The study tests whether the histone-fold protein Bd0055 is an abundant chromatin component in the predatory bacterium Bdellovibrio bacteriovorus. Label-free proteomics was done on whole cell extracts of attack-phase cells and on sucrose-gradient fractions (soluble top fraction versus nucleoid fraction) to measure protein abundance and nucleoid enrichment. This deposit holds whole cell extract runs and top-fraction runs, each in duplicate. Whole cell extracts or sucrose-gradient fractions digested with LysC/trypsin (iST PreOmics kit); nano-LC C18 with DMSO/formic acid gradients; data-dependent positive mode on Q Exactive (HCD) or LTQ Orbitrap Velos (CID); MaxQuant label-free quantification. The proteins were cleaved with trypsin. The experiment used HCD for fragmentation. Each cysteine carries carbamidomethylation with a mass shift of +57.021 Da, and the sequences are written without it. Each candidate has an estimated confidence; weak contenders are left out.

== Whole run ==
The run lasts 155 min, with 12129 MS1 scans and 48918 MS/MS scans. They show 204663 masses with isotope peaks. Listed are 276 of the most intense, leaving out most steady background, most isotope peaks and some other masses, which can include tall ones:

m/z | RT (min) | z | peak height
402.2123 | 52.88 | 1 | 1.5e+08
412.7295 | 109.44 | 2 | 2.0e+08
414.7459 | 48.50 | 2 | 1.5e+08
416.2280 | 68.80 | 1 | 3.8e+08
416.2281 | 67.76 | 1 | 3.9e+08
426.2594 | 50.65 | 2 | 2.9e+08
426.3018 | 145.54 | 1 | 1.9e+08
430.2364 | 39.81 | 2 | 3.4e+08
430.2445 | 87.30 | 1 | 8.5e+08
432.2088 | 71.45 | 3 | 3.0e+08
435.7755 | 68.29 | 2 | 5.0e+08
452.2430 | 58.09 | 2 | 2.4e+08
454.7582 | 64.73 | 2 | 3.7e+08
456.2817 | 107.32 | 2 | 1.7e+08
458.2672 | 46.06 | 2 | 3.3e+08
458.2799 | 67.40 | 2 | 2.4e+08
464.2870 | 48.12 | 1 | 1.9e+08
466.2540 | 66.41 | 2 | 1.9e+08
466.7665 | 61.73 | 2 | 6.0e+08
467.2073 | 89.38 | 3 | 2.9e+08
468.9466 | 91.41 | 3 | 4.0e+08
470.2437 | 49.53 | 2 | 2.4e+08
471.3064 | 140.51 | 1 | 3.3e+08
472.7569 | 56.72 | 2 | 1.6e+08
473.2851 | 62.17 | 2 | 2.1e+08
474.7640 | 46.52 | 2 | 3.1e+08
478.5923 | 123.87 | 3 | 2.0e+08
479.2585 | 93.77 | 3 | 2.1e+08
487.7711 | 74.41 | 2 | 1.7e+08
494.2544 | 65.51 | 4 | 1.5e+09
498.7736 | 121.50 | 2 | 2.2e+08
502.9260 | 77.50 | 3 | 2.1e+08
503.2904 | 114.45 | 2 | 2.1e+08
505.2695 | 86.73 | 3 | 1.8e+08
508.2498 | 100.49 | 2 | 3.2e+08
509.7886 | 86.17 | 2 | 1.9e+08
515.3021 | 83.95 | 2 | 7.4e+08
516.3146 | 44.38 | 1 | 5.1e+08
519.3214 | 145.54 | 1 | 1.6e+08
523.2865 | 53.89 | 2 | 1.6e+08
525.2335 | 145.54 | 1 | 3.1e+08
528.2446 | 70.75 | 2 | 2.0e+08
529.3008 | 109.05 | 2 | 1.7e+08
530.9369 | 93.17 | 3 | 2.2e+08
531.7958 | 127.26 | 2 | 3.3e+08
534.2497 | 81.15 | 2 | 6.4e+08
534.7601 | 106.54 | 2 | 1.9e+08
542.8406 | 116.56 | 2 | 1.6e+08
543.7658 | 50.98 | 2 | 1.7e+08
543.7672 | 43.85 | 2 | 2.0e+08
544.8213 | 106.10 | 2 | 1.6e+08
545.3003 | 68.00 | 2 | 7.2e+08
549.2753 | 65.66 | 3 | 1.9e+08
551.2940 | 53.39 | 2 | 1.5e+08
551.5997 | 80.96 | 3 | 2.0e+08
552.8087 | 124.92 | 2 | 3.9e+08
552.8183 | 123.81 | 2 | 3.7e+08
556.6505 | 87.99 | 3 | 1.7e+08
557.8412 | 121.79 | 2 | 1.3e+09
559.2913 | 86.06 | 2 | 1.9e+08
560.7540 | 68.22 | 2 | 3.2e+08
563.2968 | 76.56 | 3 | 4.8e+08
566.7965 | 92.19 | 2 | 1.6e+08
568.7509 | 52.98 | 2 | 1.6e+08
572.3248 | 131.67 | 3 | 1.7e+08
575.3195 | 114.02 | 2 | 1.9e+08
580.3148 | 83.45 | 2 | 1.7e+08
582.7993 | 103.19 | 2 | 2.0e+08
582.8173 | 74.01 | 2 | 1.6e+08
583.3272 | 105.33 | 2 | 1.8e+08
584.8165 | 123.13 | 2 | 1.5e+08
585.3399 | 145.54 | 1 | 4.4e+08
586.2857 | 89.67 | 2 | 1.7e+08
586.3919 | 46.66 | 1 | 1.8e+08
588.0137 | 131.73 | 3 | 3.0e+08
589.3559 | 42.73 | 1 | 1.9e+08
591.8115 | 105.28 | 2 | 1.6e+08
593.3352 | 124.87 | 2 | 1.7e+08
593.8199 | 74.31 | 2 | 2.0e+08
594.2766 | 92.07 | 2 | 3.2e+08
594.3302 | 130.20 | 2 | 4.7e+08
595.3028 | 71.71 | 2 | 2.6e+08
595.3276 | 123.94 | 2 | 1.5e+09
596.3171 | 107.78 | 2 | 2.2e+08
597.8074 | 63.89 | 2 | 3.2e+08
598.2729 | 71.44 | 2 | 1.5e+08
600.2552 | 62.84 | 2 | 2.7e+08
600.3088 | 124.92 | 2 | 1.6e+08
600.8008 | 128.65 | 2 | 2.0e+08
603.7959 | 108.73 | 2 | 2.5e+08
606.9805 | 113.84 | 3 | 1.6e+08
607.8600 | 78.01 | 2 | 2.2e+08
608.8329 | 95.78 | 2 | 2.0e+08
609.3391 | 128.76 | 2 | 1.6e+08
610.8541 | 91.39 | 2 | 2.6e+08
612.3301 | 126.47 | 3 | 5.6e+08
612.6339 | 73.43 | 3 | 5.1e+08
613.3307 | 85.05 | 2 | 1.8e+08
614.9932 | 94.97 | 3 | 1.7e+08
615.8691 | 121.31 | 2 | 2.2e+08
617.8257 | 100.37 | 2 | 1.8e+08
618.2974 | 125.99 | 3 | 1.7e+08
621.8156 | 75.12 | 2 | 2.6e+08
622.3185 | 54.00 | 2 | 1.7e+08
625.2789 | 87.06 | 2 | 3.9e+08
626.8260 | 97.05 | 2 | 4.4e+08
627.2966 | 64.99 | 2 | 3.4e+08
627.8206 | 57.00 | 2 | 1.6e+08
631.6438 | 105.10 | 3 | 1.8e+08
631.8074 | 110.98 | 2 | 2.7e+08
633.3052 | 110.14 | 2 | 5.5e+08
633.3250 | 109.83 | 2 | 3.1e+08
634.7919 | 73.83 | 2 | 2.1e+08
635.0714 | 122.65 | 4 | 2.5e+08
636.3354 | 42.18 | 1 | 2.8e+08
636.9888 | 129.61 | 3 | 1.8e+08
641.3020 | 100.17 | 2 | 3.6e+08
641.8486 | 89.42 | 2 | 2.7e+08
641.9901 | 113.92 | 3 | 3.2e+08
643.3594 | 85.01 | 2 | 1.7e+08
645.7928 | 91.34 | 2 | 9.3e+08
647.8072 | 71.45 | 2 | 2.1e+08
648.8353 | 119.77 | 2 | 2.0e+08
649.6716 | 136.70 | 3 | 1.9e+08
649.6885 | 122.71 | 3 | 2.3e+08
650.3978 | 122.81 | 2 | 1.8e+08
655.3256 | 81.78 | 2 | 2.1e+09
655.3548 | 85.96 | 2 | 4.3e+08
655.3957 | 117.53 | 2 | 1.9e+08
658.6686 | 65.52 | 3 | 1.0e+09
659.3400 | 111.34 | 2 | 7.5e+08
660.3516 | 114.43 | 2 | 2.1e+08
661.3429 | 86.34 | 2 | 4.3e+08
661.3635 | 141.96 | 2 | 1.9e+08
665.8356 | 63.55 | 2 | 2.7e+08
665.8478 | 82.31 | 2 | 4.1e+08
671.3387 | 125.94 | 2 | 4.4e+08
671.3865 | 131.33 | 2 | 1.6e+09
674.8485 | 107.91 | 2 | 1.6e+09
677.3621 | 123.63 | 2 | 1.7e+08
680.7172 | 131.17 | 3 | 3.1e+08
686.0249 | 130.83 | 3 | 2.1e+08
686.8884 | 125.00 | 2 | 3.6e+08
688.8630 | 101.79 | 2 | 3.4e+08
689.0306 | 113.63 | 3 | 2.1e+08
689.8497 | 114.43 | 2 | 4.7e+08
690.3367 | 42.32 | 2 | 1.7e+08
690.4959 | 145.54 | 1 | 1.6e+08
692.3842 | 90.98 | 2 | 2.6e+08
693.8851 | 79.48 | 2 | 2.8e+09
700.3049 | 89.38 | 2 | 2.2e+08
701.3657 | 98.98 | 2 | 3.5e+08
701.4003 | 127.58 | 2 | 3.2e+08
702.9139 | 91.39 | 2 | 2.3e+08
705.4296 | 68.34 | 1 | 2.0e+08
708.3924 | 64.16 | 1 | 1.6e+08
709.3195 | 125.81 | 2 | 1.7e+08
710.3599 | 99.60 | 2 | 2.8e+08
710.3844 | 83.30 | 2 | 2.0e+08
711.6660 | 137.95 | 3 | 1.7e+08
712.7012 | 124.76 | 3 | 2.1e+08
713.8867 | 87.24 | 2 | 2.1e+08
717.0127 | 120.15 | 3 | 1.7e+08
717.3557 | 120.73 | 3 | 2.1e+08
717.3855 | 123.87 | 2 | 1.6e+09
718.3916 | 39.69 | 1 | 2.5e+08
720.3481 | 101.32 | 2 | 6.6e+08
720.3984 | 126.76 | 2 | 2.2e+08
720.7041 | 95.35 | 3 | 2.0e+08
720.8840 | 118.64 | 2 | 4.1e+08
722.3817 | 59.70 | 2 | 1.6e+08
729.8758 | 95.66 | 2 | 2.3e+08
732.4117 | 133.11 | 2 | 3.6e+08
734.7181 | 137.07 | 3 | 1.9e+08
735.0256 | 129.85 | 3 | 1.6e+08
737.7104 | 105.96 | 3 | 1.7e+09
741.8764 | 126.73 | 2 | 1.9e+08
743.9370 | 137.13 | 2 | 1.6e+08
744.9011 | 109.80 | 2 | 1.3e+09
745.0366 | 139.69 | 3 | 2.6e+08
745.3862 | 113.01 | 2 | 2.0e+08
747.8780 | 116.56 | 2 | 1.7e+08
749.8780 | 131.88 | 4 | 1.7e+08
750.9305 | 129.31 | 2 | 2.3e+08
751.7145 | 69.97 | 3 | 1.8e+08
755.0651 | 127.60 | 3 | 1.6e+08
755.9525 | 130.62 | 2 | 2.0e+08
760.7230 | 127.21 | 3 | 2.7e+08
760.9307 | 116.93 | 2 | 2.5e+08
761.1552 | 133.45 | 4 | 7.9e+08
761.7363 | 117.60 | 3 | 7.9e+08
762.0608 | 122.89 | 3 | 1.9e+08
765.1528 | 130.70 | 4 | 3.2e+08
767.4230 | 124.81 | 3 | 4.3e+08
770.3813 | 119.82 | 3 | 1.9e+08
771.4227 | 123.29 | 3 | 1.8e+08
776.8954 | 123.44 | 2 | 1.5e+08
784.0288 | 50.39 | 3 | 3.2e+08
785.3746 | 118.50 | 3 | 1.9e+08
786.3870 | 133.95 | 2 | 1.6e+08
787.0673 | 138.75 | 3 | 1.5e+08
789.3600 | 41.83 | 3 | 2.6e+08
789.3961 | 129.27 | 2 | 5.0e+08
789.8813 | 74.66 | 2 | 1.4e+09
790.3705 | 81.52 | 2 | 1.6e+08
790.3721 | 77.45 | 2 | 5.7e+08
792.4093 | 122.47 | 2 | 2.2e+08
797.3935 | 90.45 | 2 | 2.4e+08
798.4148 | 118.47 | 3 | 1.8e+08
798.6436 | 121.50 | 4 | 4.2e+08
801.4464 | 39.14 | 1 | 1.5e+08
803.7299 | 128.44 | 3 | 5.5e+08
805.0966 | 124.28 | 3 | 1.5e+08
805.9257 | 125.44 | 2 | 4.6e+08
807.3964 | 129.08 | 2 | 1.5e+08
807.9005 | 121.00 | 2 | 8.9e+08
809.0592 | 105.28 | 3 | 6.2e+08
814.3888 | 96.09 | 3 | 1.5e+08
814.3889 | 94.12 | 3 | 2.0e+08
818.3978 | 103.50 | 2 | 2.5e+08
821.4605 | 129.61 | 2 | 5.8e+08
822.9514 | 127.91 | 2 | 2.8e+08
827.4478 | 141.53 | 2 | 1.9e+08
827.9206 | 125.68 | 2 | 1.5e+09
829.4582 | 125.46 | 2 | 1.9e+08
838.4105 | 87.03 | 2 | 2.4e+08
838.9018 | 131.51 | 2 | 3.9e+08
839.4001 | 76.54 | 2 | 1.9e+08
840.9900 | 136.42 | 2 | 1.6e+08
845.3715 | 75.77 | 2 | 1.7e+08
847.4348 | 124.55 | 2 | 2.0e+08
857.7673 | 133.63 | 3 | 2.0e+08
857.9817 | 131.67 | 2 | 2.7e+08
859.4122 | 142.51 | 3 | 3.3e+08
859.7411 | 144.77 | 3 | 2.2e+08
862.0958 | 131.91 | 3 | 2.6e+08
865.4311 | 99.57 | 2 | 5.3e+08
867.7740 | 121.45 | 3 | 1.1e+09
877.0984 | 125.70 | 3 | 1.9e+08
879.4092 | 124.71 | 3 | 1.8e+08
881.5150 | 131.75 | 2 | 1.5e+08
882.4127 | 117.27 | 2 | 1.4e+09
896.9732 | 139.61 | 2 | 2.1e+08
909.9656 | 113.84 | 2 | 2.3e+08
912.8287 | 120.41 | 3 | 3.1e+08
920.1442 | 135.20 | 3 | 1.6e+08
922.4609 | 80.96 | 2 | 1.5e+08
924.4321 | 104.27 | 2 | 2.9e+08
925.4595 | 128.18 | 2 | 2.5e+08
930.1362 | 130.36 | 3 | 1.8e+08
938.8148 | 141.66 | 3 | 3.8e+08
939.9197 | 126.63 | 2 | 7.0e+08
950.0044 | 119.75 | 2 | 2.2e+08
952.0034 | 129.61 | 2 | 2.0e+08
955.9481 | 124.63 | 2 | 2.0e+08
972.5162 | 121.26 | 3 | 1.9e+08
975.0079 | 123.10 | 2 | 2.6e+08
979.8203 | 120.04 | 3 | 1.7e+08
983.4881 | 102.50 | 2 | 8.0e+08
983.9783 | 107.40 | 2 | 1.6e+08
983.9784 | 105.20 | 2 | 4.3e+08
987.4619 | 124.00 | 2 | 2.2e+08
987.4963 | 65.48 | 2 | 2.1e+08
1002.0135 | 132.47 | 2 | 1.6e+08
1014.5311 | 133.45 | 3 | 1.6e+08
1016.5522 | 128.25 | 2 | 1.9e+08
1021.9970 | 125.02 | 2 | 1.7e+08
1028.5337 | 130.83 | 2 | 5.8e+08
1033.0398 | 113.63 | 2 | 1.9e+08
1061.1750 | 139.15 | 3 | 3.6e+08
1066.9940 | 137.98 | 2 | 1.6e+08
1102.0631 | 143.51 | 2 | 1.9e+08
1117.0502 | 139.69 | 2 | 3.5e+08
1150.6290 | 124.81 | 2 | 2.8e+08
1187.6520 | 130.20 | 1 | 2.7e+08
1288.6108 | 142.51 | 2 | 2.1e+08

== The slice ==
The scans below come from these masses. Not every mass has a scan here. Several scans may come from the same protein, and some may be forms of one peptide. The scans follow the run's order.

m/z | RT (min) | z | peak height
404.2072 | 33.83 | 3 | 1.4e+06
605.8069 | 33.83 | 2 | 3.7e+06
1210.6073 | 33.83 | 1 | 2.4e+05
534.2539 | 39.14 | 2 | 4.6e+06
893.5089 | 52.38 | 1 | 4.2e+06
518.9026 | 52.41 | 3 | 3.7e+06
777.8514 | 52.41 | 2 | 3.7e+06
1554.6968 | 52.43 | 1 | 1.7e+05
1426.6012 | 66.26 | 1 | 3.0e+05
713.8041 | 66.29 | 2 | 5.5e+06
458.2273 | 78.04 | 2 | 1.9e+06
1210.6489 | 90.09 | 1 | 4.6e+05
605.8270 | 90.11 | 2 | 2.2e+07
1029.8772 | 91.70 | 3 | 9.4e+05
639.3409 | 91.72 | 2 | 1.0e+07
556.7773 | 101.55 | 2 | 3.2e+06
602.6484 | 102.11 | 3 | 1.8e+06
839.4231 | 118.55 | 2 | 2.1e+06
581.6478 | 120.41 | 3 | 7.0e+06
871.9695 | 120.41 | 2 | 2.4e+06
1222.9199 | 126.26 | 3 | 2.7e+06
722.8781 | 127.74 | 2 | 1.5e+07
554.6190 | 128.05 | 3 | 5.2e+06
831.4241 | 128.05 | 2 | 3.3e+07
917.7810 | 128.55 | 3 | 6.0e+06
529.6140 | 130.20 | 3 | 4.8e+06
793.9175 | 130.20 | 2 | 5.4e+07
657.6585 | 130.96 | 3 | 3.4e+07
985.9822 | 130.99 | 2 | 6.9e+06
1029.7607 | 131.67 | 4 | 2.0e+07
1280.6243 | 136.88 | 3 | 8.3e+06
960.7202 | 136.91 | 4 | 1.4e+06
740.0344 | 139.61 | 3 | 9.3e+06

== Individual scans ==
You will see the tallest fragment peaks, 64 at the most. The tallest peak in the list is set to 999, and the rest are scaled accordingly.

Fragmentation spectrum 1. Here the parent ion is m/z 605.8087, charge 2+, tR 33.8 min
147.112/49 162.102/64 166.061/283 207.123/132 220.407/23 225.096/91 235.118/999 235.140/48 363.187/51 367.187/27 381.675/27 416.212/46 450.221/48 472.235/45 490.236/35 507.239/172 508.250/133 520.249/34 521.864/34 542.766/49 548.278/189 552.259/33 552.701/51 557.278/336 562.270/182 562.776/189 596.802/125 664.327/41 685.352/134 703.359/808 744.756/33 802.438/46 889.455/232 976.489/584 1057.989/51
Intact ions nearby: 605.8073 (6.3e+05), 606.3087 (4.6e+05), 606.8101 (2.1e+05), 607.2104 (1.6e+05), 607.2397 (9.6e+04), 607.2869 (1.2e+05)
Annotated peaks:
147.112	y1
363.187	y3
450.221	y4
507.239	y5
703.359	y7
889.455	y9
976.489	y10
557.278	y11(2+)
235.118	b2
508.250	b5
685.352	y7-H2O
548.278	y11-H2O(2+)
490.236	b5-H2O
207.123	a2
596.802	precursor-H2O(2+)
225.096	int(HS)
Peptide: PHSSVPVGSSEK (high)

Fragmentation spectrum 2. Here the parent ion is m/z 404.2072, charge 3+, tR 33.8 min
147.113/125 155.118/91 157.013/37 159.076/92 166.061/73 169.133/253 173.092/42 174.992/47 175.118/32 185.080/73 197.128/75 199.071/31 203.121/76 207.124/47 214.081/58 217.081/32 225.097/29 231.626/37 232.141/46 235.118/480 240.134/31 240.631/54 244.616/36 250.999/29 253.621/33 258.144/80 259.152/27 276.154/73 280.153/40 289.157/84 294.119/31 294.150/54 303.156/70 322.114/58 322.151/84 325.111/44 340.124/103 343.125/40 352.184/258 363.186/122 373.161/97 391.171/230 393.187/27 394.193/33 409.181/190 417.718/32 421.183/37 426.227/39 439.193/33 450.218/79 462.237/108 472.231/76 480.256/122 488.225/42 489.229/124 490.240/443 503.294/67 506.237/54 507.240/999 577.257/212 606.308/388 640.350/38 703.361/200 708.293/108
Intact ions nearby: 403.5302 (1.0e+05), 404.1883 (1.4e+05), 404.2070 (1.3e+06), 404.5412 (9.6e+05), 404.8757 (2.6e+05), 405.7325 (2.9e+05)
The same neutral mass as scan 1, in a different charge state and at about the same time. The peaks in common include that scan's b2, y1, y3, y4, y5 and y7.
Annotated peaks:
147.113	y1
276.154	y2
363.186	y3
450.218	y4
507.240	y5
606.308	y6
703.361	y7
352.184	y7(2+)
235.118	b2
322.151	b3
409.181	b4
303.156	b6(2+)
258.144	y2-H2O
173.092	y3-H2O(2+)
489.229	y5-H2O
391.171	b4-H2O
490.240	b5-H2O
207.124	a2
169.133	int(VP-CO)
197.128	int(VP)
199.071	int(SE-H2O)
217.081	int(SE)
225.097	int(HS)
Peptide: PHSSVPVGSSEK (high)

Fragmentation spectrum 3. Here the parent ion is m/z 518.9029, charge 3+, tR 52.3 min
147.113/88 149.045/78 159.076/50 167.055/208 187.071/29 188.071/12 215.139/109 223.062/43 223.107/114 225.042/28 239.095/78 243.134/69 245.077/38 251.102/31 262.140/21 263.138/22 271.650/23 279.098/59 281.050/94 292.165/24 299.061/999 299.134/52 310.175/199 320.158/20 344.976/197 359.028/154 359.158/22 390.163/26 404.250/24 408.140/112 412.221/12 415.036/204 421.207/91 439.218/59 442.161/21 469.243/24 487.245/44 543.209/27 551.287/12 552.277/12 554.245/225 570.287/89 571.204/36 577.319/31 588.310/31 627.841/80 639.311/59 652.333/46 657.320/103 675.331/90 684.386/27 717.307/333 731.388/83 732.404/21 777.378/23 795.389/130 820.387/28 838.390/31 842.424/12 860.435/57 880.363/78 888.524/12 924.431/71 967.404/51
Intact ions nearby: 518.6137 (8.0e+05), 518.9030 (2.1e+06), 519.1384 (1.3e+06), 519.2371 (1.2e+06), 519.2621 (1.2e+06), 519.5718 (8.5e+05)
Annotated peaks:
147.113	y1
310.175	y2
439.218	y3
554.245	y4
717.307	y5
359.158	y5(2+)
880.363	y6
967.404	y7
487.245	b5
675.331	b7
838.390	b8
292.165	y2-H2O
421.207	y3-H2O
412.221	b4-H2O
469.243	b5-H2O
570.287	b6-H2O
657.320	b7-H2O
820.387	b8-H2O
408.140	int(YDE)
442.161	int(YYD)
571.204	int(YYDE)
Peptide: KAETGTSYYDEYK (high)

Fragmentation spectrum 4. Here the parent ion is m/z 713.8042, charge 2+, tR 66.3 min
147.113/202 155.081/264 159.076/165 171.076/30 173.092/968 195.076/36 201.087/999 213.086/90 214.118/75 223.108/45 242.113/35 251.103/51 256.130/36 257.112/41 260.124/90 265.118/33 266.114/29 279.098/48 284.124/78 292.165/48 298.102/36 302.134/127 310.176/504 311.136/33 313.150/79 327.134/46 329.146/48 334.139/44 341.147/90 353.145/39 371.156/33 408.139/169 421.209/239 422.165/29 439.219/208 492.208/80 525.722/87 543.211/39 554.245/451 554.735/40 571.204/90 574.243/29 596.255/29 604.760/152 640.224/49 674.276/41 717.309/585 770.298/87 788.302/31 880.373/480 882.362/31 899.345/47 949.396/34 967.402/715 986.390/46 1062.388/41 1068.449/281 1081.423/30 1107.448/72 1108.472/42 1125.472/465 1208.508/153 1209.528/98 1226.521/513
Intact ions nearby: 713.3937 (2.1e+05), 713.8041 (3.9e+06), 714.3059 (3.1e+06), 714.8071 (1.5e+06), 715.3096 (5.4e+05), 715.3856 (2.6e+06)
Relative to scan 3, the neutral mass is about 128.09 Da lighter. Shared peaks include that scan's y1, y2, y3, y4, y5, y6 and y7.
Annotated peaks:
147.113	y1
310.176	y2
439.219	y3
554.245	y4
717.309	y5
880.373	y6
967.402	y7
1068.449	y8
1125.472	y9
1226.521	y10
201.087	b2
302.134	b3
292.165	y2-H2O
421.209	y3-H2O
949.396	y7-H2O
525.722	y8-H2O(2+)
1208.508	y10-H2O
604.760	y10-H2O(2+)
284.124	b3-H2O
341.147	b4-H2O
173.092	a2
159.076	int(TG)
223.108	int(SY-CO)
242.113	int(TGT-H2O)
251.103	int(SY)
260.124	int(TGT)
279.098	int(YD)
327.134	int(YY)
408.139	int(YDE)
571.204	int(YYDE)
Peptide: AETGTSYYDEYK (high)

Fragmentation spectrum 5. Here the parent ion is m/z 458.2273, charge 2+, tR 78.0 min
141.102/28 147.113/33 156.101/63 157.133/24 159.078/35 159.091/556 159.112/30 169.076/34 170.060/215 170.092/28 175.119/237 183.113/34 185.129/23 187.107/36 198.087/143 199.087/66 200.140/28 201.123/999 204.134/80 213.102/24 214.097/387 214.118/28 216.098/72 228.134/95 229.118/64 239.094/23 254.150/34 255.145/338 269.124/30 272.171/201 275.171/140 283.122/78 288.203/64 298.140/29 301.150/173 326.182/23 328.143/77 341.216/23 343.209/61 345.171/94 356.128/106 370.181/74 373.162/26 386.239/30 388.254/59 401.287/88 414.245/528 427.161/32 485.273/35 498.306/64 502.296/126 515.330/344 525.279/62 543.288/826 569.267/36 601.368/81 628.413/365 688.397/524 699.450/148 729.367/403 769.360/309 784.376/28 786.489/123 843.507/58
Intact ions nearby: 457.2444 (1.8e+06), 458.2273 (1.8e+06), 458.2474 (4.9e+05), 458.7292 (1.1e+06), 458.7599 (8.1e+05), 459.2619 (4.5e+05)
Annotated peaks:
175.119	y1
272.171	y2
343.209	y3
414.245	y4
543.288	y5
729.367	y6
373.162	b2
255.145	y2-NH3
326.182	y3-NH3
525.279	y5-H2O
345.171	a2
159.091	imm W
Peptide: WWEAAPR (high)
Further peaks fit a co-eluting peptide: DISVNIAGK [z=2] - y1 147.113, y2 204.134, b2 229.118, y3 275.171, y4 388.254, y5 502.296, y6 601.368, y7 688.397

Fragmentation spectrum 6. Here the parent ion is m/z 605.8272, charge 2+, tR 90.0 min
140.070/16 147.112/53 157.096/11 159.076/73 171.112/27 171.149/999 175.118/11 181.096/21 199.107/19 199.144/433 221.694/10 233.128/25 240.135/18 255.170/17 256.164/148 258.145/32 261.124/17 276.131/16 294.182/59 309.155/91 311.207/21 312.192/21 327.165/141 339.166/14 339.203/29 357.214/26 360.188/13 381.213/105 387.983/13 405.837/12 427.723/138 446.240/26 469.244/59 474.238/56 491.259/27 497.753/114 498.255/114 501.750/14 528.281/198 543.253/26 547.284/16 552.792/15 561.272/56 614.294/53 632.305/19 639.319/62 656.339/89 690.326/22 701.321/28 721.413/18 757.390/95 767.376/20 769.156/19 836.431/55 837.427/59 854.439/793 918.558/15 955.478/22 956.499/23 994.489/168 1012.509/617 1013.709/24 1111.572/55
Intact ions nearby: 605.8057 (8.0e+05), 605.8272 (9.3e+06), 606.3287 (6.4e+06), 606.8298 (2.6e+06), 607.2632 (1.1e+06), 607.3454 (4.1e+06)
Annotated peaks:
147.112	y1
294.182	y2
381.213	y3
528.281	y4
656.339	y5
757.390	y6
854.439	y7
427.723	y7(2+)
955.478	y8
1012.509	y9
1111.572	y10
199.144	b2
256.164	b3
357.214	b4
639.319	y5-NH3
836.431	y7-H2O
469.244	y8-H2O(2+)
994.489	y9-H2O
497.753	y9-H2O(2+)
547.284	y10-H2O(2+)
339.203	b4-H2O
171.149	a2
157.096	int(VG)
159.076	int(GT)
171.112	int(TP-CO)
181.096	int(TP-H2O)
199.107	int(TP)
240.135	int(VGT-H2O)
258.145	int(VGT)
276.131	int(QF)
309.155	int(PTQ-H2O)
327.165	int(PTQ)
474.238	int(PTQF)
498.255	y9-H2O(2+) iso1
837.427	y7-H2O iso1
Peptide: VVGTPTQFSFK (high)

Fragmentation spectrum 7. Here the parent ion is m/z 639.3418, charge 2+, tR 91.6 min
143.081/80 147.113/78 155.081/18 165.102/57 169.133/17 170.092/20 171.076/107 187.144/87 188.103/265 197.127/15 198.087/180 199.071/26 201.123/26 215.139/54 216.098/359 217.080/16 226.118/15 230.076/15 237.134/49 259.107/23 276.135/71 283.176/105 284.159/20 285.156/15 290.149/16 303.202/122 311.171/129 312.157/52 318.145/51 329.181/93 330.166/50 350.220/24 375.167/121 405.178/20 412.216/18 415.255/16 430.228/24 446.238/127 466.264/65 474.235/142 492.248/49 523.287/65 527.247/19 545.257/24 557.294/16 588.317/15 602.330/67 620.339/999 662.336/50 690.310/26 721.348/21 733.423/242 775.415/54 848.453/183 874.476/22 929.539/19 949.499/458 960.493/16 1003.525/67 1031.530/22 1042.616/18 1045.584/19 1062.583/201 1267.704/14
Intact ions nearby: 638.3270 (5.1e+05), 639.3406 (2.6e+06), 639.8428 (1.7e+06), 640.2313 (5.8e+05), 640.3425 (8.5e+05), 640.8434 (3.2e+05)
Annotated peaks:
147.113	y1
303.202	y3
466.264	y4
523.287	y5
620.339	y6
733.423	y7
848.453	y8
949.499	y9
1062.583	y10
216.098	b2
329.181	b3
430.228	b4
545.257	b5
198.087	b2-H2O
199.071	b2-NH3
311.171	b3-H2O
312.157	b3-NH3
412.216	b4-H2O
527.247	b5-H2O
188.103	a2
155.081	int(PG)
187.144	int(TL-CO)
197.127	int(TL-H2O)
215.139	int(TL)
217.080	int(TD)
318.145	int(PGY)
330.166	int(LTD)
375.167	int(PGYG)
474.235	int(PGYGV)
Peptide: NTLTDIPGYGVK (high)
Further peaks fit a co-eluting peptide: FQEVIADTIDK [z=2] - b2 276.135, b3 405.178, y6 662.336, y7 775.415, y9 1003.525

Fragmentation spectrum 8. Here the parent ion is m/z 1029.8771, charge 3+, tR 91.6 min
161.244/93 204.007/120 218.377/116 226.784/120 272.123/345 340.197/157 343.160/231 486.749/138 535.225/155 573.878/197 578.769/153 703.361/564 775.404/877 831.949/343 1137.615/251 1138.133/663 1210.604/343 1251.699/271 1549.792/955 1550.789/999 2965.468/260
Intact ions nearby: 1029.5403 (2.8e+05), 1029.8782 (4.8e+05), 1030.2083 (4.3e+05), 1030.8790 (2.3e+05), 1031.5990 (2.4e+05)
Annotated peaks:
703.361	y7
1210.604	y12
1549.792	y15
775.404	y15(2+)
831.949	y16(2+)
1137.615	y22(2+)
272.123	b3
343.160	b4
340.197	int(PNK)
1550.789	y15 iso1
Peptide: AAEADQQVTNLALVIPNKPHSSVPVGSSEK via the M+1 peak (low)

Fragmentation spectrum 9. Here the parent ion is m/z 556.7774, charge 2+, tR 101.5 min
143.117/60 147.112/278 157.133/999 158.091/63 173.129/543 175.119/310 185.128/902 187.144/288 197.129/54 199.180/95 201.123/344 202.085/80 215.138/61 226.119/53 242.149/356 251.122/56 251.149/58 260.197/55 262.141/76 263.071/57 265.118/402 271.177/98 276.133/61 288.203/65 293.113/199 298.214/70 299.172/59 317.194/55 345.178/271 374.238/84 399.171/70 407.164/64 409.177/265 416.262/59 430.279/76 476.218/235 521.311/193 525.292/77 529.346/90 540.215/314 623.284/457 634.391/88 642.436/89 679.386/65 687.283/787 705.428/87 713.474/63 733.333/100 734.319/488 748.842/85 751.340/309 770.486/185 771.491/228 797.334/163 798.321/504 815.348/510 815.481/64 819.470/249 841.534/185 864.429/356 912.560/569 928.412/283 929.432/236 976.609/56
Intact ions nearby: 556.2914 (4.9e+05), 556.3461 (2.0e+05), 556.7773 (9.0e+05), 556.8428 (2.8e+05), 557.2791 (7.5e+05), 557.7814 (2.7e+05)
Annotated peaks:
147.112	y1
262.141	y2
409.177	y3
540.215	y4
687.283	y5
815.348	y6
928.412	y7
185.128	b2
298.214	b3
345.178	y3-CH4SO
476.218	y4-CH4SO
623.284	y5-CH4SO
751.340	y6-CH4SO
797.334	y6-H2O
798.321	y6-NH3
399.171	y6-H2O(2+)
864.429	y7-CH4SO
157.133	a2
Peptide: ALIQFMM(+15.99)DK (fairly high)

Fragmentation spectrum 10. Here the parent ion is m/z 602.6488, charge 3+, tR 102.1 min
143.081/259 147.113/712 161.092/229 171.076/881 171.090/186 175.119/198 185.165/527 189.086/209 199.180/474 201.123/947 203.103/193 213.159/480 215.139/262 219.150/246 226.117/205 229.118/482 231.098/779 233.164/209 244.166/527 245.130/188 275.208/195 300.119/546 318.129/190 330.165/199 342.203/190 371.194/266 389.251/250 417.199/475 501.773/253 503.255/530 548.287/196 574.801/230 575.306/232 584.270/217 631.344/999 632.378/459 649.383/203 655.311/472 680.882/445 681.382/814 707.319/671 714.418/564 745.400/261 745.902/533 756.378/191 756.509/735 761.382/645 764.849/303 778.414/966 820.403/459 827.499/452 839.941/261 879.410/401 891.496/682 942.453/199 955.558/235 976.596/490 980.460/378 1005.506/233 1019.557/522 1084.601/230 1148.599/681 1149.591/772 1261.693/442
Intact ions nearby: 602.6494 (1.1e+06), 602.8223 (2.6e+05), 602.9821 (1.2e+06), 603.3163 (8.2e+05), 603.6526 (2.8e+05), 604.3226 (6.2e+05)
Annotated peaks:
147.113	y1
275.208	y2
389.251	y3
778.414	y6
891.496	y7
1019.557	y8
1148.599	y9
574.801	y9(2+)
1261.693	y10
631.344	y10(2+)
680.882	y11(2+)
745.400	y12(2+)
714.418	y6-CH4SO
761.382	y6-NH3
827.499	y7-CH4SO
955.558	y8-CH4SO
501.773	y8-NH3(2+)
1084.601	y9-CH4SO
300.119	int(STE-H2O)
318.129	int(STE)
330.165	int(TEV)
342.203	int(EVL)
371.194	int(LEQ)
417.199	int(STEV)
503.255	int(IM(+15.99)EL)
575.306	y9(2+) iso1
Peptide: GASTEVLEQIM(+15.99)ELNKK (high)

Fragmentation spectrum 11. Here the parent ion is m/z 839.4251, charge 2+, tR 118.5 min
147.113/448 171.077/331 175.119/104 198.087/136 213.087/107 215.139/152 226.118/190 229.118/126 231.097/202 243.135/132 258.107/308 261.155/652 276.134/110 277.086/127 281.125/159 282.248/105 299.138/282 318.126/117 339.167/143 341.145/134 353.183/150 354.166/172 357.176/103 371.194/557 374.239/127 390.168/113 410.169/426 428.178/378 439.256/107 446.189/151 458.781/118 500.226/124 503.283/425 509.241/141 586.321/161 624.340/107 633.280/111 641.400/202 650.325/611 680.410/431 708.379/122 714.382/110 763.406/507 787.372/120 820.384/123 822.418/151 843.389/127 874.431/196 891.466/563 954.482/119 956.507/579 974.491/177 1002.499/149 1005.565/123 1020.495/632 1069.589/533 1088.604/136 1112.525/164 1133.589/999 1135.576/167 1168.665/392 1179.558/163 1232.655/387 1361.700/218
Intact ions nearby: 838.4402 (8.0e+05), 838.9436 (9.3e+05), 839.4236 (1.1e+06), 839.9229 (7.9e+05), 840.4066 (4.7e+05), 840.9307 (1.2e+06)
Against scan 10, the neutral mass is about 128.09 Da lighter. The peaks in common include scan 10's y1. Moved by the same mass: scan 10's y3 to 261.155 (y2 here), y6 to 650.325 (y5 here), y7 to 763.406 (y6 here), y8 to 891.466 (y7 here), y9 to 1020.495 (y8 here).
Annotated peaks:
147.113	y1
261.155	y2
374.239	y3
503.283	y4
650.325	y5
763.406	y6
891.466	y7
1020.495	y8
1133.589	y9
1232.655	y10
1361.700	y11
446.189	b5
586.321	y5-CH4SO
874.431	y7-NH3
956.507	y8-CH4SO
1002.499	y8-H2O
1069.589	y9-CH4SO
1168.665	y10-CH4SO
198.087	b3-H2O
299.138	b4-H2O
428.178	b5-H2O
213.087	int(TE-H2O)
215.139	int(LE-CO)
229.118	int(EV)
231.097	int(TE)
243.135	int(LE)
258.107	int(EQ)
277.086	int(M(+15.99)E)
339.167	int(ELN-H2O)
353.183	int(LEQ-H2O)
357.176	int(ELN)
371.194	int(LEQ)
390.168	int(IM(+15.99)E)
Peptide: GASTEVLEQIM(+15.99)ELNK (high)

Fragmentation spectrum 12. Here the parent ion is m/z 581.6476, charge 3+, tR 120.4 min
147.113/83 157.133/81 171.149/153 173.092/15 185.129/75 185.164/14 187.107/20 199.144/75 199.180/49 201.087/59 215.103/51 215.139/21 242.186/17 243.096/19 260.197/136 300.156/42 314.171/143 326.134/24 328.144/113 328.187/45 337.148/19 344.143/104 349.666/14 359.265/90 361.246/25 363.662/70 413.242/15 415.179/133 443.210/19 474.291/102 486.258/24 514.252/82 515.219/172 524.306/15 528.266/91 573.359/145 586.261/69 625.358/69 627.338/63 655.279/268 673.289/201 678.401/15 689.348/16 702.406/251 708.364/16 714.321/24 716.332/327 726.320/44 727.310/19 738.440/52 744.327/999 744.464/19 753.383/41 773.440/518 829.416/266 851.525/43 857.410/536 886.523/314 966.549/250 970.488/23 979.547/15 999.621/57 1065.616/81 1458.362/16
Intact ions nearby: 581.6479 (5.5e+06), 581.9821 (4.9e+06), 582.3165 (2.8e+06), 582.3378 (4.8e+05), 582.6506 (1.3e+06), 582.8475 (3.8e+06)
Annotated peaks:
147.113	y1
260.197	y2
359.265	y3
474.291	y4
573.359	y5
702.406	y6
773.440	y7
886.523	y8
515.219	b5
586.261	b6
673.289	b7
337.148	b7(2+)
744.327	b8
857.410	b9
970.488	b10
242.186	y2-H2O
655.279	b7-H2O
328.144	b7-H2O(2+)
726.320	b8-H2O
363.662	b8-H2O(2+)
716.332	a8
829.416	a9
157.133	int(AI-CO)
173.092	int(AE-CO)
185.129	int(AI)
187.107	int(VD-CO)
201.087	int(AE)
215.103	int(VD)
300.156	int(AEV)
314.171	int(LAE)
326.134	int(EVD-H2O)
328.187	int(DVL)
344.143	int(EVD)
413.242	int(LAEV)
415.179	int(AEVD)
443.210	int(EVDV)
Peptide: REGGDASAILAEVDVLK (high)

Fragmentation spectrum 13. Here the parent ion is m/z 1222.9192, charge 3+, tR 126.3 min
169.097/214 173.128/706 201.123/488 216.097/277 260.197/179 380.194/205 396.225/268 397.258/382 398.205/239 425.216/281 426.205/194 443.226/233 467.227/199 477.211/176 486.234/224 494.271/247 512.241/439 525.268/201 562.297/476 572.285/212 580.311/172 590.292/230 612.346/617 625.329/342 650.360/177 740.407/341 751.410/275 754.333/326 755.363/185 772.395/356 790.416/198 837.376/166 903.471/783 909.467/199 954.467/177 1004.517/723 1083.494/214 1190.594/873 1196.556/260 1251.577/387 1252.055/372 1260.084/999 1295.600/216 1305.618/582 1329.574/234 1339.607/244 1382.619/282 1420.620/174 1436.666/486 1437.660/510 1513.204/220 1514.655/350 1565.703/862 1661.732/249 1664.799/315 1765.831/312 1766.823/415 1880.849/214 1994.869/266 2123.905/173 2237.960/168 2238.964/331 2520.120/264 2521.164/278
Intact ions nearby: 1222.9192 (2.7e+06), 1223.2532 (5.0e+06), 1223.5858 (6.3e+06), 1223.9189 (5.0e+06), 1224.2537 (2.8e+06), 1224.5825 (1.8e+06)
Annotated peaks:
260.197	y2
397.258	y3
612.346	y5
740.407	y6
903.471	y7
1004.517	y8
1190.594	y9
1305.618	y10
1436.666	y11
1565.703	y12
1664.799	y13
1765.831	y14
1880.849	y15
1994.869	y16
2123.905	y17
2237.960	y18
1260.084	y21(2+)
1295.600	y22(2+)
1382.619	y24(2+)
201.123	b2
790.416	b8
443.226	y7-H2O(2+)
1251.577	y21-NH3(2+)
398.205	b4-H2O
512.241	b6-H2O
625.329	b7-H2O
772.395	b8-H2O
173.128	a2
169.097	int(AP)
216.097	int(SQ)
396.225	int(PALN)
525.268	int(PALNE)
1437.660	y11 iso1
1766.823	y14 iso1
2238.964	y18 iso1
Peptide: SISQGGLFLSSAPALNENDTVEMDWTYQSQHIK (high)

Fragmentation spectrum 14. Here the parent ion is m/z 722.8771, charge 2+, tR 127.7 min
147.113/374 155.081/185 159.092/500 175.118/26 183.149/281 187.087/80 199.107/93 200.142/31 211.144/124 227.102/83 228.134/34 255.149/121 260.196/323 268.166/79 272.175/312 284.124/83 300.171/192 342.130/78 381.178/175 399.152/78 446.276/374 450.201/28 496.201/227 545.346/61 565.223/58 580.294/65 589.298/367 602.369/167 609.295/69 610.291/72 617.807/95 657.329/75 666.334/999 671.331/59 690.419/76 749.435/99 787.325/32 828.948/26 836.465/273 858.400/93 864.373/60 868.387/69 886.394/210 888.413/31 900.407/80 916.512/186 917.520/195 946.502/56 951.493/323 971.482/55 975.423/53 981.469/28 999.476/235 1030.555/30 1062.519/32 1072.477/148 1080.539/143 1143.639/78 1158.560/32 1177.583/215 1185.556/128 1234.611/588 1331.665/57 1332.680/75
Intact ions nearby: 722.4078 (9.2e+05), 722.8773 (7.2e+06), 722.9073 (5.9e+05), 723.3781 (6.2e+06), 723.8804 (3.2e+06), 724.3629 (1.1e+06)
Annotated peaks:
147.113	y1
260.196	y2
446.276	y3
545.346	y4
602.369	y5
749.435	y6
836.465	y7
951.493	y8
1080.539	y9
1177.583	y10
589.298	y10(2+)
1234.611	y11
617.807	y11(2+)
1331.665	y12
666.334	y12(2+)
211.144	b2
268.166	b3
609.295	b6
900.407	b9
999.476	b10
1185.556	b11
1062.519	y9-H2O
580.294	y10-H2O(2+)
657.329	y12-H2O(2+)
981.469	b10-H2O
183.149	a2
971.482	a10
155.081	int(PG)
199.107	int(PE-CO)
227.102	int(PE)
272.175	int(WL-CO)
284.124	int(GPE)
300.171	int(WL)
342.130	int(PED)
381.178	int(PGPE)
399.152	int(GPED)
496.201	int(PGPED)
159.092	imm W
Peptide: LPGPEDSFGVWLK (high)

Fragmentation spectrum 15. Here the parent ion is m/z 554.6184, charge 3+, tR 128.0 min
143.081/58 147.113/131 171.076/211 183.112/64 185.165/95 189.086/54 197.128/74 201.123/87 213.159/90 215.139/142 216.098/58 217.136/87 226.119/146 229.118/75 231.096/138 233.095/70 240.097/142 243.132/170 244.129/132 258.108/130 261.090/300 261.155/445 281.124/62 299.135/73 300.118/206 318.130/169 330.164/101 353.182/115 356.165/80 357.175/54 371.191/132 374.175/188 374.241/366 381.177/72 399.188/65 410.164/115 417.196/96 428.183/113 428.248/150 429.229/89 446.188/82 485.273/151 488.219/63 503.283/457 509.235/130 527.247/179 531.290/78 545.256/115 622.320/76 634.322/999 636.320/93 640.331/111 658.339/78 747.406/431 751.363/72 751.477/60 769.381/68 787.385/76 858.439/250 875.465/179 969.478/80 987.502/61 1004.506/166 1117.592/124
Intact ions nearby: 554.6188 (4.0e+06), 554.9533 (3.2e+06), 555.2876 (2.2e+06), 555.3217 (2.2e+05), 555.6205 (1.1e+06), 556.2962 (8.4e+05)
Compared with scan 11, the neutral mass is about 16.00 Da lighter. Recurring here: scan 11's b5, y1, y2, y3 and y4. Moved by the same mass: scan 11's y5 to 634.322, y6 to 747.406, y7 to 875.465, y8 to 1004.506, y9 to 1117.592.
Annotated peaks:
147.113	y1
261.155	y2
374.241	y3
503.283	y4
634.322	y5
747.406	y6
875.465	y7
1004.506	y8
1117.592	y9
216.098	b3
446.188	b5
545.256	b6
658.339	b7
787.385	b8
244.129	y2-NH3
485.273	y4-H2O
858.439	y7-NH3
429.229	y7-H2O(2+)
299.135	b4-H2O
527.247	b6-H2O
640.331	b7-H2O
171.076	int(ST-H2O)
185.165	int(VL-CO)
189.086	int(ST)
201.123	int(EV-CO)
213.159	int(VL)
215.139	int(LE-CO)
229.118	int(EV)
231.096	int(TE)
233.095	int(ME-CO)
240.097	int(EQ-H2O)
243.132	int(LE)
258.108	int(EQ)
261.090	int(ME)
300.118	int(STE-H2O)
318.130	int(STE)
330.164	int(TEV)
353.182	int(LEQ-H2O)
356.165	int(IME-H2O)
357.175	int(ELN)
371.191	int(LEQ)
374.175	int(IME)
417.196	int(STEV)
488.219	int(MELN)
Peptide: GASTEVLEQIMELNK (high)

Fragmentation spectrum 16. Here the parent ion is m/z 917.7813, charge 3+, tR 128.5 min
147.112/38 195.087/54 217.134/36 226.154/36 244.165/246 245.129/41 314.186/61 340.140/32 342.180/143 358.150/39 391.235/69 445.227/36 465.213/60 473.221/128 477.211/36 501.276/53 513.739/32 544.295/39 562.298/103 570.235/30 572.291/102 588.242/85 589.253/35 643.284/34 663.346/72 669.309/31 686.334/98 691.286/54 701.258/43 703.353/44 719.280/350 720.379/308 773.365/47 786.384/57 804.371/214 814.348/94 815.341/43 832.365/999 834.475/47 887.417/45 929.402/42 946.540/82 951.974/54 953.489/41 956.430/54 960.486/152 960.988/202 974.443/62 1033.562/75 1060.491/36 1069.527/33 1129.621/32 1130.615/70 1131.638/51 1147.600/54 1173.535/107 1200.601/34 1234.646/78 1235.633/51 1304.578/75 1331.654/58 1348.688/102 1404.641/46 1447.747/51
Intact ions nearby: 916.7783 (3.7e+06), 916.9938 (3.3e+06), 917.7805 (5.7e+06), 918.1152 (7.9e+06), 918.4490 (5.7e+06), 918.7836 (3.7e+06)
Annotated peaks:
147.112	y1
244.165	y2
391.235	y3
562.298	y5
663.346	y6
946.540	y9
1033.562	y10
1147.600	y11
1234.646	y12
1348.688	y13
1447.747	y14
960.486	y18(2+)
195.087	b2
358.150	b3
588.242	b5
719.280	b6
832.365	b7
465.213	b8(2+)
513.739	b9(2+)
1173.535	b10
1304.578	b11
226.154	y2-H2O
1331.654	y13-NH3
951.974	y18-NH3(2+)
340.140	b3-H2O
570.235	b5-H2O
814.348	b7-H2O
691.286	a6
804.371	a7
217.134	int(PF-CO)
245.129	int(PF)
342.180	int(PPF)
473.221	int(PPFM)
572.291	int(PPFMV)
686.334	int(PPFMVN)
960.988	y18(2+) iso1
Peptide: HGYTEMIPPFMVNSNSLLGTGNFPK (high)

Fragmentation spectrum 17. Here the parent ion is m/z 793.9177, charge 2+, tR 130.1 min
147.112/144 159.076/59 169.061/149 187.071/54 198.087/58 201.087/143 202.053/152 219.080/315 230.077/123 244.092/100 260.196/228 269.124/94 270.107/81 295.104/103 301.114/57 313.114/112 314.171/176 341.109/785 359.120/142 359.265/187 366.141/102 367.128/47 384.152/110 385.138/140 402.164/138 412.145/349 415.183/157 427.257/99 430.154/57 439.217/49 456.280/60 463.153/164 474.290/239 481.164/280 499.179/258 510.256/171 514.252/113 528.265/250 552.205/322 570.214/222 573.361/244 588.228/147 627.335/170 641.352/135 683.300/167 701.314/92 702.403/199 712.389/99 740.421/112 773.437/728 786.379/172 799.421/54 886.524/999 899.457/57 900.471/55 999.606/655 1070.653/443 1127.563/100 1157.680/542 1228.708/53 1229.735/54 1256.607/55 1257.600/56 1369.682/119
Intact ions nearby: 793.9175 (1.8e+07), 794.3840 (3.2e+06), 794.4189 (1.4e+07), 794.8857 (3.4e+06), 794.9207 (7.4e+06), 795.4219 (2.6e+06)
Against scan 12, the neutral mass is about 156.10 Da lighter. Recurring here: that scan's y1, y2, y3, y4, y5, y6, y7 and y8. Moved by the same mass: scan 12's b5 to 359.120 (b4 here), b6 to 430.154 (b5 here), b8 to 588.228 (b7 here), b9 to 701.314 (b8 here).
Annotated peaks:
147.112	y1
260.196	y2
359.265	y3
474.290	y4
573.361	y5
702.403	y6
773.437	y7
886.524	y8
999.606	y9
1070.653	y10
1157.680	y11
1228.708	y12
187.071	b2
244.092	b3
359.120	b4
430.154	b5
588.228	b7
701.314	b8
456.280	y4-H2O
169.061	b2-H2O
341.109	b4-H2O
412.145	b5-H2O
499.179	b6-H2O
570.214	b7-H2O
683.300	b8-H2O
159.076	a2
402.164	a5
201.087	int(AE)
230.077	int(GGD)
301.114	int(GGDA)
314.171	int(LAE)
415.183	int(AEVD)
427.257	int(ILAE)
Peptide: EGGDASAILAEVDVLK (high)
Further peaks fit a co-eluting peptide: AM(+15.99)IEDLIFEAYEK [z=2] - b2 219.080, y3 439.217, y4 510.256, y9 1127.563, y10 1256.607, y11 1369.682

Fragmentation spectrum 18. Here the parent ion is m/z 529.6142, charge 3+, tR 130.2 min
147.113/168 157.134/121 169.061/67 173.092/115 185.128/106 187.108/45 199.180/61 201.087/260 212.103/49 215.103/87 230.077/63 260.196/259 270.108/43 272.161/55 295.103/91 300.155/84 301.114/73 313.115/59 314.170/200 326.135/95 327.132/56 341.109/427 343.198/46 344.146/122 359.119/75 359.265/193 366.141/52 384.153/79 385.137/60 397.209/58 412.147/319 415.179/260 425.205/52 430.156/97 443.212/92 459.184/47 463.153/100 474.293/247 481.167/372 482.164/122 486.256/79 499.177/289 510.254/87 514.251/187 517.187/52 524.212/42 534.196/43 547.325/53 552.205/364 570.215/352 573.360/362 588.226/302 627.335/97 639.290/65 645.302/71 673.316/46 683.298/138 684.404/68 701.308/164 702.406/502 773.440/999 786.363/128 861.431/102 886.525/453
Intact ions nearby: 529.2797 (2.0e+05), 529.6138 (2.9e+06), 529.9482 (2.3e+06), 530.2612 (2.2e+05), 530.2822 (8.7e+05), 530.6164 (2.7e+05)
The same neutral mass as scan 17, at another charge and at about the same time. Shared peaks include that scan's y1, y2, y3, y4, y5, y6, y7 and y8.
Annotated peaks:
147.113	y1
260.196	y2
359.265	y3
474.293	y4
573.360	y5
702.406	y6
773.440	y7
886.525	y8
359.119	b4
430.156	b5
517.187	b6
588.226	b7
701.308	b8
169.061	b2-H2O
341.109	b4-H2O
412.147	b5-H2O
499.177	b6-H2O
570.215	b7-H2O
683.298	b8-H2O
673.316	a8
157.134	int(AI-CO)
173.092	int(AE-CO)
185.128	int(AI)
187.108	int(VD-CO)
201.087	int(AE)
215.103	int(VD)
230.077	int(GGD)
272.161	int(SAI)
300.155	int(AEV)
301.114	int(GGDA)
314.170	int(LAE)
326.135	int(EVD-H2O)
343.198	int(ASAI)
344.146	int(EVD)
415.179	int(AEVD)
443.212	int(EVDV)
Peptide: EGGDASAILAEVDVLK (high)

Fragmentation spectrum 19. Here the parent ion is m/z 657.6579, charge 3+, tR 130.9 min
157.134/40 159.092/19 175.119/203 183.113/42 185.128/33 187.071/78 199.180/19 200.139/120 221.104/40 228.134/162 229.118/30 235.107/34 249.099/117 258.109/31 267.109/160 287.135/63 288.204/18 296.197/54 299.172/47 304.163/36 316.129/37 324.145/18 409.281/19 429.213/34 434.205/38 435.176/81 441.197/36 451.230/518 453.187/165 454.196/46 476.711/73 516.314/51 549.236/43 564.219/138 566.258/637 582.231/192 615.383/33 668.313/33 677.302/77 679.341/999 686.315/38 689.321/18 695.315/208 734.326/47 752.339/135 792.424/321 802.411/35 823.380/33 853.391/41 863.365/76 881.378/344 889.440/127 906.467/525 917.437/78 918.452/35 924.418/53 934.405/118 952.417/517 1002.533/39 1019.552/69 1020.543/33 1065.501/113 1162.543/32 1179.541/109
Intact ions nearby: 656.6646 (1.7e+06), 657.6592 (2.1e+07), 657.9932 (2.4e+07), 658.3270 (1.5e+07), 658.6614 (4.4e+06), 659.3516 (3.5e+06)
Annotated peaks:
175.119	y1
304.163	y2
451.230	y3
566.258	y4
679.341	y5
792.424	y6
906.467	y7
1019.552	y8
267.109	b2
453.187	b3
582.231	b4
695.315	b5
752.339	b6
881.378	b7
441.197	b7(2+)
952.417	b8
476.711	b8(2+)
1065.501	b9
1179.541	b10
287.135	y2-NH3
434.205	y3-NH3
549.236	y4-NH3
889.440	y7-NH3
1002.533	y8-NH3
249.099	b2-H2O
435.176	b3-H2O
564.219	b4-H2O
677.302	b5-H2O
734.326	b6-H2O
863.365	b7-H2O
934.405	b8-H2O
924.418	a8
157.134	int(AL-CO)
185.128	int(AL)
187.071	int(GE)
200.139	int(LN-CO)
228.134	int(LN)
229.118	int(ID)
258.109	int(GEA)
299.172	int(ALN)
316.129	int(WE)
324.145	int(HW)
429.213	int(WEL)
159.092	imm W
Peptide: EHWELGEALNIIDFER (high)

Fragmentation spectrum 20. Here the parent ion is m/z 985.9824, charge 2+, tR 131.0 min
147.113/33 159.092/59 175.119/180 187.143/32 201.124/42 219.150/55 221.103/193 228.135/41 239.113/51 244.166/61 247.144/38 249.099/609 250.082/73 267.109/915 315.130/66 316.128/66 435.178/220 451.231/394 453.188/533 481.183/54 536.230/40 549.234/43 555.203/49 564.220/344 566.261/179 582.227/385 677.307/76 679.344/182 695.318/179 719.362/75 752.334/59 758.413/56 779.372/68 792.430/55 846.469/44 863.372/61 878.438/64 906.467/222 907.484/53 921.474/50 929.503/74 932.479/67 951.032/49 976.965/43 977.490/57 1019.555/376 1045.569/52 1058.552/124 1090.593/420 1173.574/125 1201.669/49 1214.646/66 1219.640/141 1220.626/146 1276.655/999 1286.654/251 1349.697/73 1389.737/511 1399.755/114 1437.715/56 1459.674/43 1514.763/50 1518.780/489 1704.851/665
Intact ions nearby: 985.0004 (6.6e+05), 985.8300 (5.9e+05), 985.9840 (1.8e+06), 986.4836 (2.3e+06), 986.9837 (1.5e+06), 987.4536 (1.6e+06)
The same neutral mass as scan 19, in a different charge state and at about the same time. Recurring here: scan 19's b6, y1, y3, y4, y5, y6, y7 and y8.
Annotated peaks:
175.119	y1
451.231	y3
566.261	y4
679.344	y5
792.430	y6
906.467	y7
1019.555	y8
1090.593	y9
1219.640	y10
1276.655	y11
1389.737	y12
1518.780	y13
1704.851	y14
921.474	y15(2+)
267.109	b2
453.188	b3
582.227	b4
695.318	b5
752.334	b6
549.234	y4-NH3
249.099	b2-H2O
435.178	b3-H2O
564.220	b4-H2O
677.307	b5-H2O
863.372	b7-H2O
239.113	a2
976.965	precursor-H2O(2+)
228.135	int(LN)
316.128	int(WE)
159.092	imm W
Peptide: EHWELGEALNIIDFER (high)
Further peaks fit a co-eluting peptide: EEAQDILDEANEVVELR [z=2] - y8 929.503, y9 1058.552, y10 1173.574, y11 1286.654, y13 1514.763

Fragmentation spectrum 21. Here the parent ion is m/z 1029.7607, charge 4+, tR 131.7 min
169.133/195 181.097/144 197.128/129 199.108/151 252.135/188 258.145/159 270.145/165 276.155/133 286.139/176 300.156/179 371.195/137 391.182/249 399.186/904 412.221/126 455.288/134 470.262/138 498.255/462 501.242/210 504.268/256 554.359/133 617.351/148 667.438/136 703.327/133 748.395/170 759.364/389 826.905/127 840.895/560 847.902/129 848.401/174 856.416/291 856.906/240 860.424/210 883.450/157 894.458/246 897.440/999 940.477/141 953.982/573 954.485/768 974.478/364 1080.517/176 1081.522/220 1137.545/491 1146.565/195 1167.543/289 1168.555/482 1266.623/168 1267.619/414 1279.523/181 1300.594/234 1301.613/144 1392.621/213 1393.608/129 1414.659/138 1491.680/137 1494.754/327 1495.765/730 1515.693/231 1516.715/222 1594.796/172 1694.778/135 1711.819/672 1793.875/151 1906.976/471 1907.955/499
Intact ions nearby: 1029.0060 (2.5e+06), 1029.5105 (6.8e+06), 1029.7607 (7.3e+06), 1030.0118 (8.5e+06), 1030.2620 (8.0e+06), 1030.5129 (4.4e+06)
Annotated peaks:
276.155	y2
391.182	y3
504.268	y4
617.351	y5
860.424	y7
974.478	y8
1137.545	y9
1300.594	y10
1414.659	y11
1515.693	y12
1711.819	y14
856.416	y14(2+)
759.364	b13(2+)
840.895	b14(2+)
1793.875	b15
897.440	b15(2+)
1906.976	b16
953.982	b16(2+)
258.145	y2-H2O
1694.778	y14-NH3
847.902	y14-NH3(2+)
252.135	int(PTA-H2O)
270.145	int(PTA)
300.156	int(LEG)
399.186	int(PTAE)
412.221	int(PVTN)
470.262	int(NEIL)
498.255	int(PTAEV)
848.401	y14-NH3(2+) iso1
954.485	b16(2+) iso1
Peptide: FKEDVFHLEGSDLYLIPTAEVPVTNYYNNEILDEK via the M+1 peak (fairly high)

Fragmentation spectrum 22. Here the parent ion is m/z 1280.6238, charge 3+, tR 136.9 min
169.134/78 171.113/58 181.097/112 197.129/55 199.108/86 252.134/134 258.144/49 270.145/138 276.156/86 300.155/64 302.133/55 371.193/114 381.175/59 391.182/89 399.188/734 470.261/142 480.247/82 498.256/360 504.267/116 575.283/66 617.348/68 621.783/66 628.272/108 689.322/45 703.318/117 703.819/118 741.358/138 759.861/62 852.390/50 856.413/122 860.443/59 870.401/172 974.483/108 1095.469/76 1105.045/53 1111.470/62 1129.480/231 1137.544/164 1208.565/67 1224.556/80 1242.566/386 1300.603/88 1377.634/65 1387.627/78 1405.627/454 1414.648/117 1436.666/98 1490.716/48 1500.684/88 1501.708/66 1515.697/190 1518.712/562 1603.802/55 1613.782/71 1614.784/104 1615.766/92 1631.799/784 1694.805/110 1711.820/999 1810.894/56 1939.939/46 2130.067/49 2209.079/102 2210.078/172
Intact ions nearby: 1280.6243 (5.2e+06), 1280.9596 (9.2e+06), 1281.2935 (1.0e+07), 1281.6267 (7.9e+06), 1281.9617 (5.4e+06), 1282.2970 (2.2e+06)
Annotated peaks:
276.156	y2
391.182	y3
504.267	y4
617.348	y5
860.443	y7
974.483	y8
1137.544	y9
1300.603	y10
1414.648	y11
1515.697	y12
1614.784	y13
1711.820	y14
856.413	y14(2+)
1810.894	y15
1939.939	y16
2209.079	y19
1105.045	y19(2+)
628.272	b5
741.358	b6
870.401	b7
1129.480	b10
1242.566	b11
621.783	b11(2+)
1405.627	b12
703.318	b12(2+)
1518.712	b13
759.861	b13(2+)
1631.799	b14
1490.716	b26(2+)
258.144	y2-H2O
1694.805	y14-NH3
852.390	b7-H2O
1111.470	b10-H2O
1224.556	b11-H2O
1387.627	b12-H2O
1613.782	b14-H2O
1377.634	a12
1603.802	a14
169.134	int(VP-CO)
171.113	int(PT-CO)
181.097	int(PT-H2O)
197.129	int(VP)
199.108	int(PT)
252.134	int(PTA-H2O)
270.145	int(PTA)
300.155	int(LEG)
302.133	int(TAE)
399.188	int(PTAE)
470.261	int(NEIL)
498.256	int(PTAEV)
575.283	int(PVTNY)
703.819	b12(2+) iso1
2210.078	y19 iso1
Peptide: EDVFHLEGSDLYLIPTAEVPVTNYYNNEILDEK (high)

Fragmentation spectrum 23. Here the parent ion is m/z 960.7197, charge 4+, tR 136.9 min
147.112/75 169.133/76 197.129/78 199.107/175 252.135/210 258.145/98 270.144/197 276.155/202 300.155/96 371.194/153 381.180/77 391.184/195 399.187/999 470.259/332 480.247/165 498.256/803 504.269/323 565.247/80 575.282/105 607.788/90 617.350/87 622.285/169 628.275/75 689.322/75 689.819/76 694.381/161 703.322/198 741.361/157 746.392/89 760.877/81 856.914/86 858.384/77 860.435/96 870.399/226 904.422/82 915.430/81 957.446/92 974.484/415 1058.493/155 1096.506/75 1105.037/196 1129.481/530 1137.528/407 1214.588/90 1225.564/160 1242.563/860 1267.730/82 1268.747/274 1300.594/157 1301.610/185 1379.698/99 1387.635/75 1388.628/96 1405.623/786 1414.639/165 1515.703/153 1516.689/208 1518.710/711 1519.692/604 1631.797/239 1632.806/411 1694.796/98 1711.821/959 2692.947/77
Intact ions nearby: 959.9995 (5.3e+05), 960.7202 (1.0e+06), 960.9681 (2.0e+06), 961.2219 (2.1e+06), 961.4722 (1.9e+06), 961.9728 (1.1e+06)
The same neutral mass as scan 22, in a different charge state and at about the same time. Recurring here: that scan's y7, y8, y9, y10, y11, y12, y14 and y19(2+).
Annotated peaks:
147.112	y1
276.155	y2
391.184	y3
504.269	y4
617.350	y5
746.392	y6
860.435	y7
974.484	y8
1137.528	y9
1300.594	y10
1414.639	y11
1515.703	y12
1711.821	y14
1105.037	y19(2+)
628.275	b5
741.361	b6
870.399	b7
1129.481	b10
565.247	b10(2+)
1242.563	b11
1405.623	b12
703.322	b12(2+)
1518.710	b13
1631.797	b14
258.145	y2-H2O
957.446	y8-NH3
1694.796	y14-NH3
1096.506	y19-NH3(2+)
1387.635	b12-H2O
169.133	int(VP-CO)
197.129	int(VP)
199.107	int(PT)
252.135	int(PTA-H2O)
270.144	int(PTA)
300.155	int(LEG)
399.187	int(PTAE)
470.259	int(NEIL)
498.256	int(PTAEV)
575.282	int(PVTNY)
1388.628	b12-H2O iso1
1632.806	b14 iso1
Peptide: EDVFHLEGSDLYLIPTAEVPVTNYYNNEILDEK (high)

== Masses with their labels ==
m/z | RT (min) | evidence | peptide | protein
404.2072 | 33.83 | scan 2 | PHSSVPVGSSEK | serS
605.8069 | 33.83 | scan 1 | PHSSVPVGSSEK | serS
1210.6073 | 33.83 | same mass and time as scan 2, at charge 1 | PHSSVPVGSSEK | serS
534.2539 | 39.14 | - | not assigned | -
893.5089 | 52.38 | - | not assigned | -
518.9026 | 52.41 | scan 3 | KAETGTSYYDEYK | serS
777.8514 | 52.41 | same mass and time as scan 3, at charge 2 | KAETGTSYYDEYK | serS
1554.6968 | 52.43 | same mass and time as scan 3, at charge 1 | KAETGTSYYDEYK | serS
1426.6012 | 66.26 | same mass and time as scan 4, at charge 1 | AETGTSYYDEYK | serS
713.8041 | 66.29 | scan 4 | AETGTSYYDEYK | serS
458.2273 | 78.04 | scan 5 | WWEAAPR | lolE
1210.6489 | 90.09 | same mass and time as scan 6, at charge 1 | VVGTPTQFSFK | serS
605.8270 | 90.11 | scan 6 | VVGTPTQFSFK | serS
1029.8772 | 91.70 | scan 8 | AAEADQQVTNLALVIPNKPHSSVPVGSSEK via the M+1 peak (uncertain) | serS, if the peptide is right
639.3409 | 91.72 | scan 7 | NTLTDIPGYGVK | lolE
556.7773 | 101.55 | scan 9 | ALIQFMM(+15.99)DK | serS
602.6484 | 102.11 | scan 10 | GASTEVLEQIM(+15.99)ELNKK | serS
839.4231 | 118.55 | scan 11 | GASTEVLEQIM(+15.99)ELNK | serS
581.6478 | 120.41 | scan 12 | REGGDASAILAEVDVLK | serS
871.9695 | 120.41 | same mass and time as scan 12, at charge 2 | REGGDASAILAEVDVLK | serS
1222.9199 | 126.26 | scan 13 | SISQGGLFLSSAPALNENDTVEMDWTYQSQHIK | lolE
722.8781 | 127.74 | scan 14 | LPGPEDSFGVWLK | lolE
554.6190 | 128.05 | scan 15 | GASTEVLEQIMELNK | serS
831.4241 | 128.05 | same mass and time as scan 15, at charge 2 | GASTEVLEQIMELNK | serS
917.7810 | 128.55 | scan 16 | HGYTEMIPPFMVNSNSLLGTGNFPK | serS
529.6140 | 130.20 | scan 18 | EGGDASAILAEVDVLK | serS
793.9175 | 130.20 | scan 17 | EGGDASAILAEVDVLK | serS
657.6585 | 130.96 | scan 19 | EHWELGEALNIIDFER | serS
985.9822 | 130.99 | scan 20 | EHWELGEALNIIDFER | serS
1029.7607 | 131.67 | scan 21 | FKEDVFHLEGSDLYLIPTAEVPVTNYYNNEILDEK via the M+1 peak | serS
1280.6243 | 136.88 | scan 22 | EDVFHLEGSDLYLIPTAEVPVTNYYNNEILDEK | serS
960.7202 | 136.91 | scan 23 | EDVFHLEGSDLYLIPTAEVPVTNYYNNEILDEK | serS
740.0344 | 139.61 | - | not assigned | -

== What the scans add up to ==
- Scans 1, 2, 3, 4, 6, 9, 10, 11, 12, 15, 16, 17, 18, 19, 20, 21, 22 and 23: 13 peptides of Serine--tRNA ligase (serS, Q6MRK1). These scans cover residues 10-22, 29-44, 71-87, 115-126, 133-143, 146-161, 183-191 and 196-255 of its 431 residues. Scan 8 may belong here too.
- Scans 5, 7, 13 and 14: 4 peptides of ABC-type transporter involved in lipoprotein release (lolE, Q6MIL7). These scans cover residues 132-138, 156-188, 197-208 and 237-249 of its 264 residues.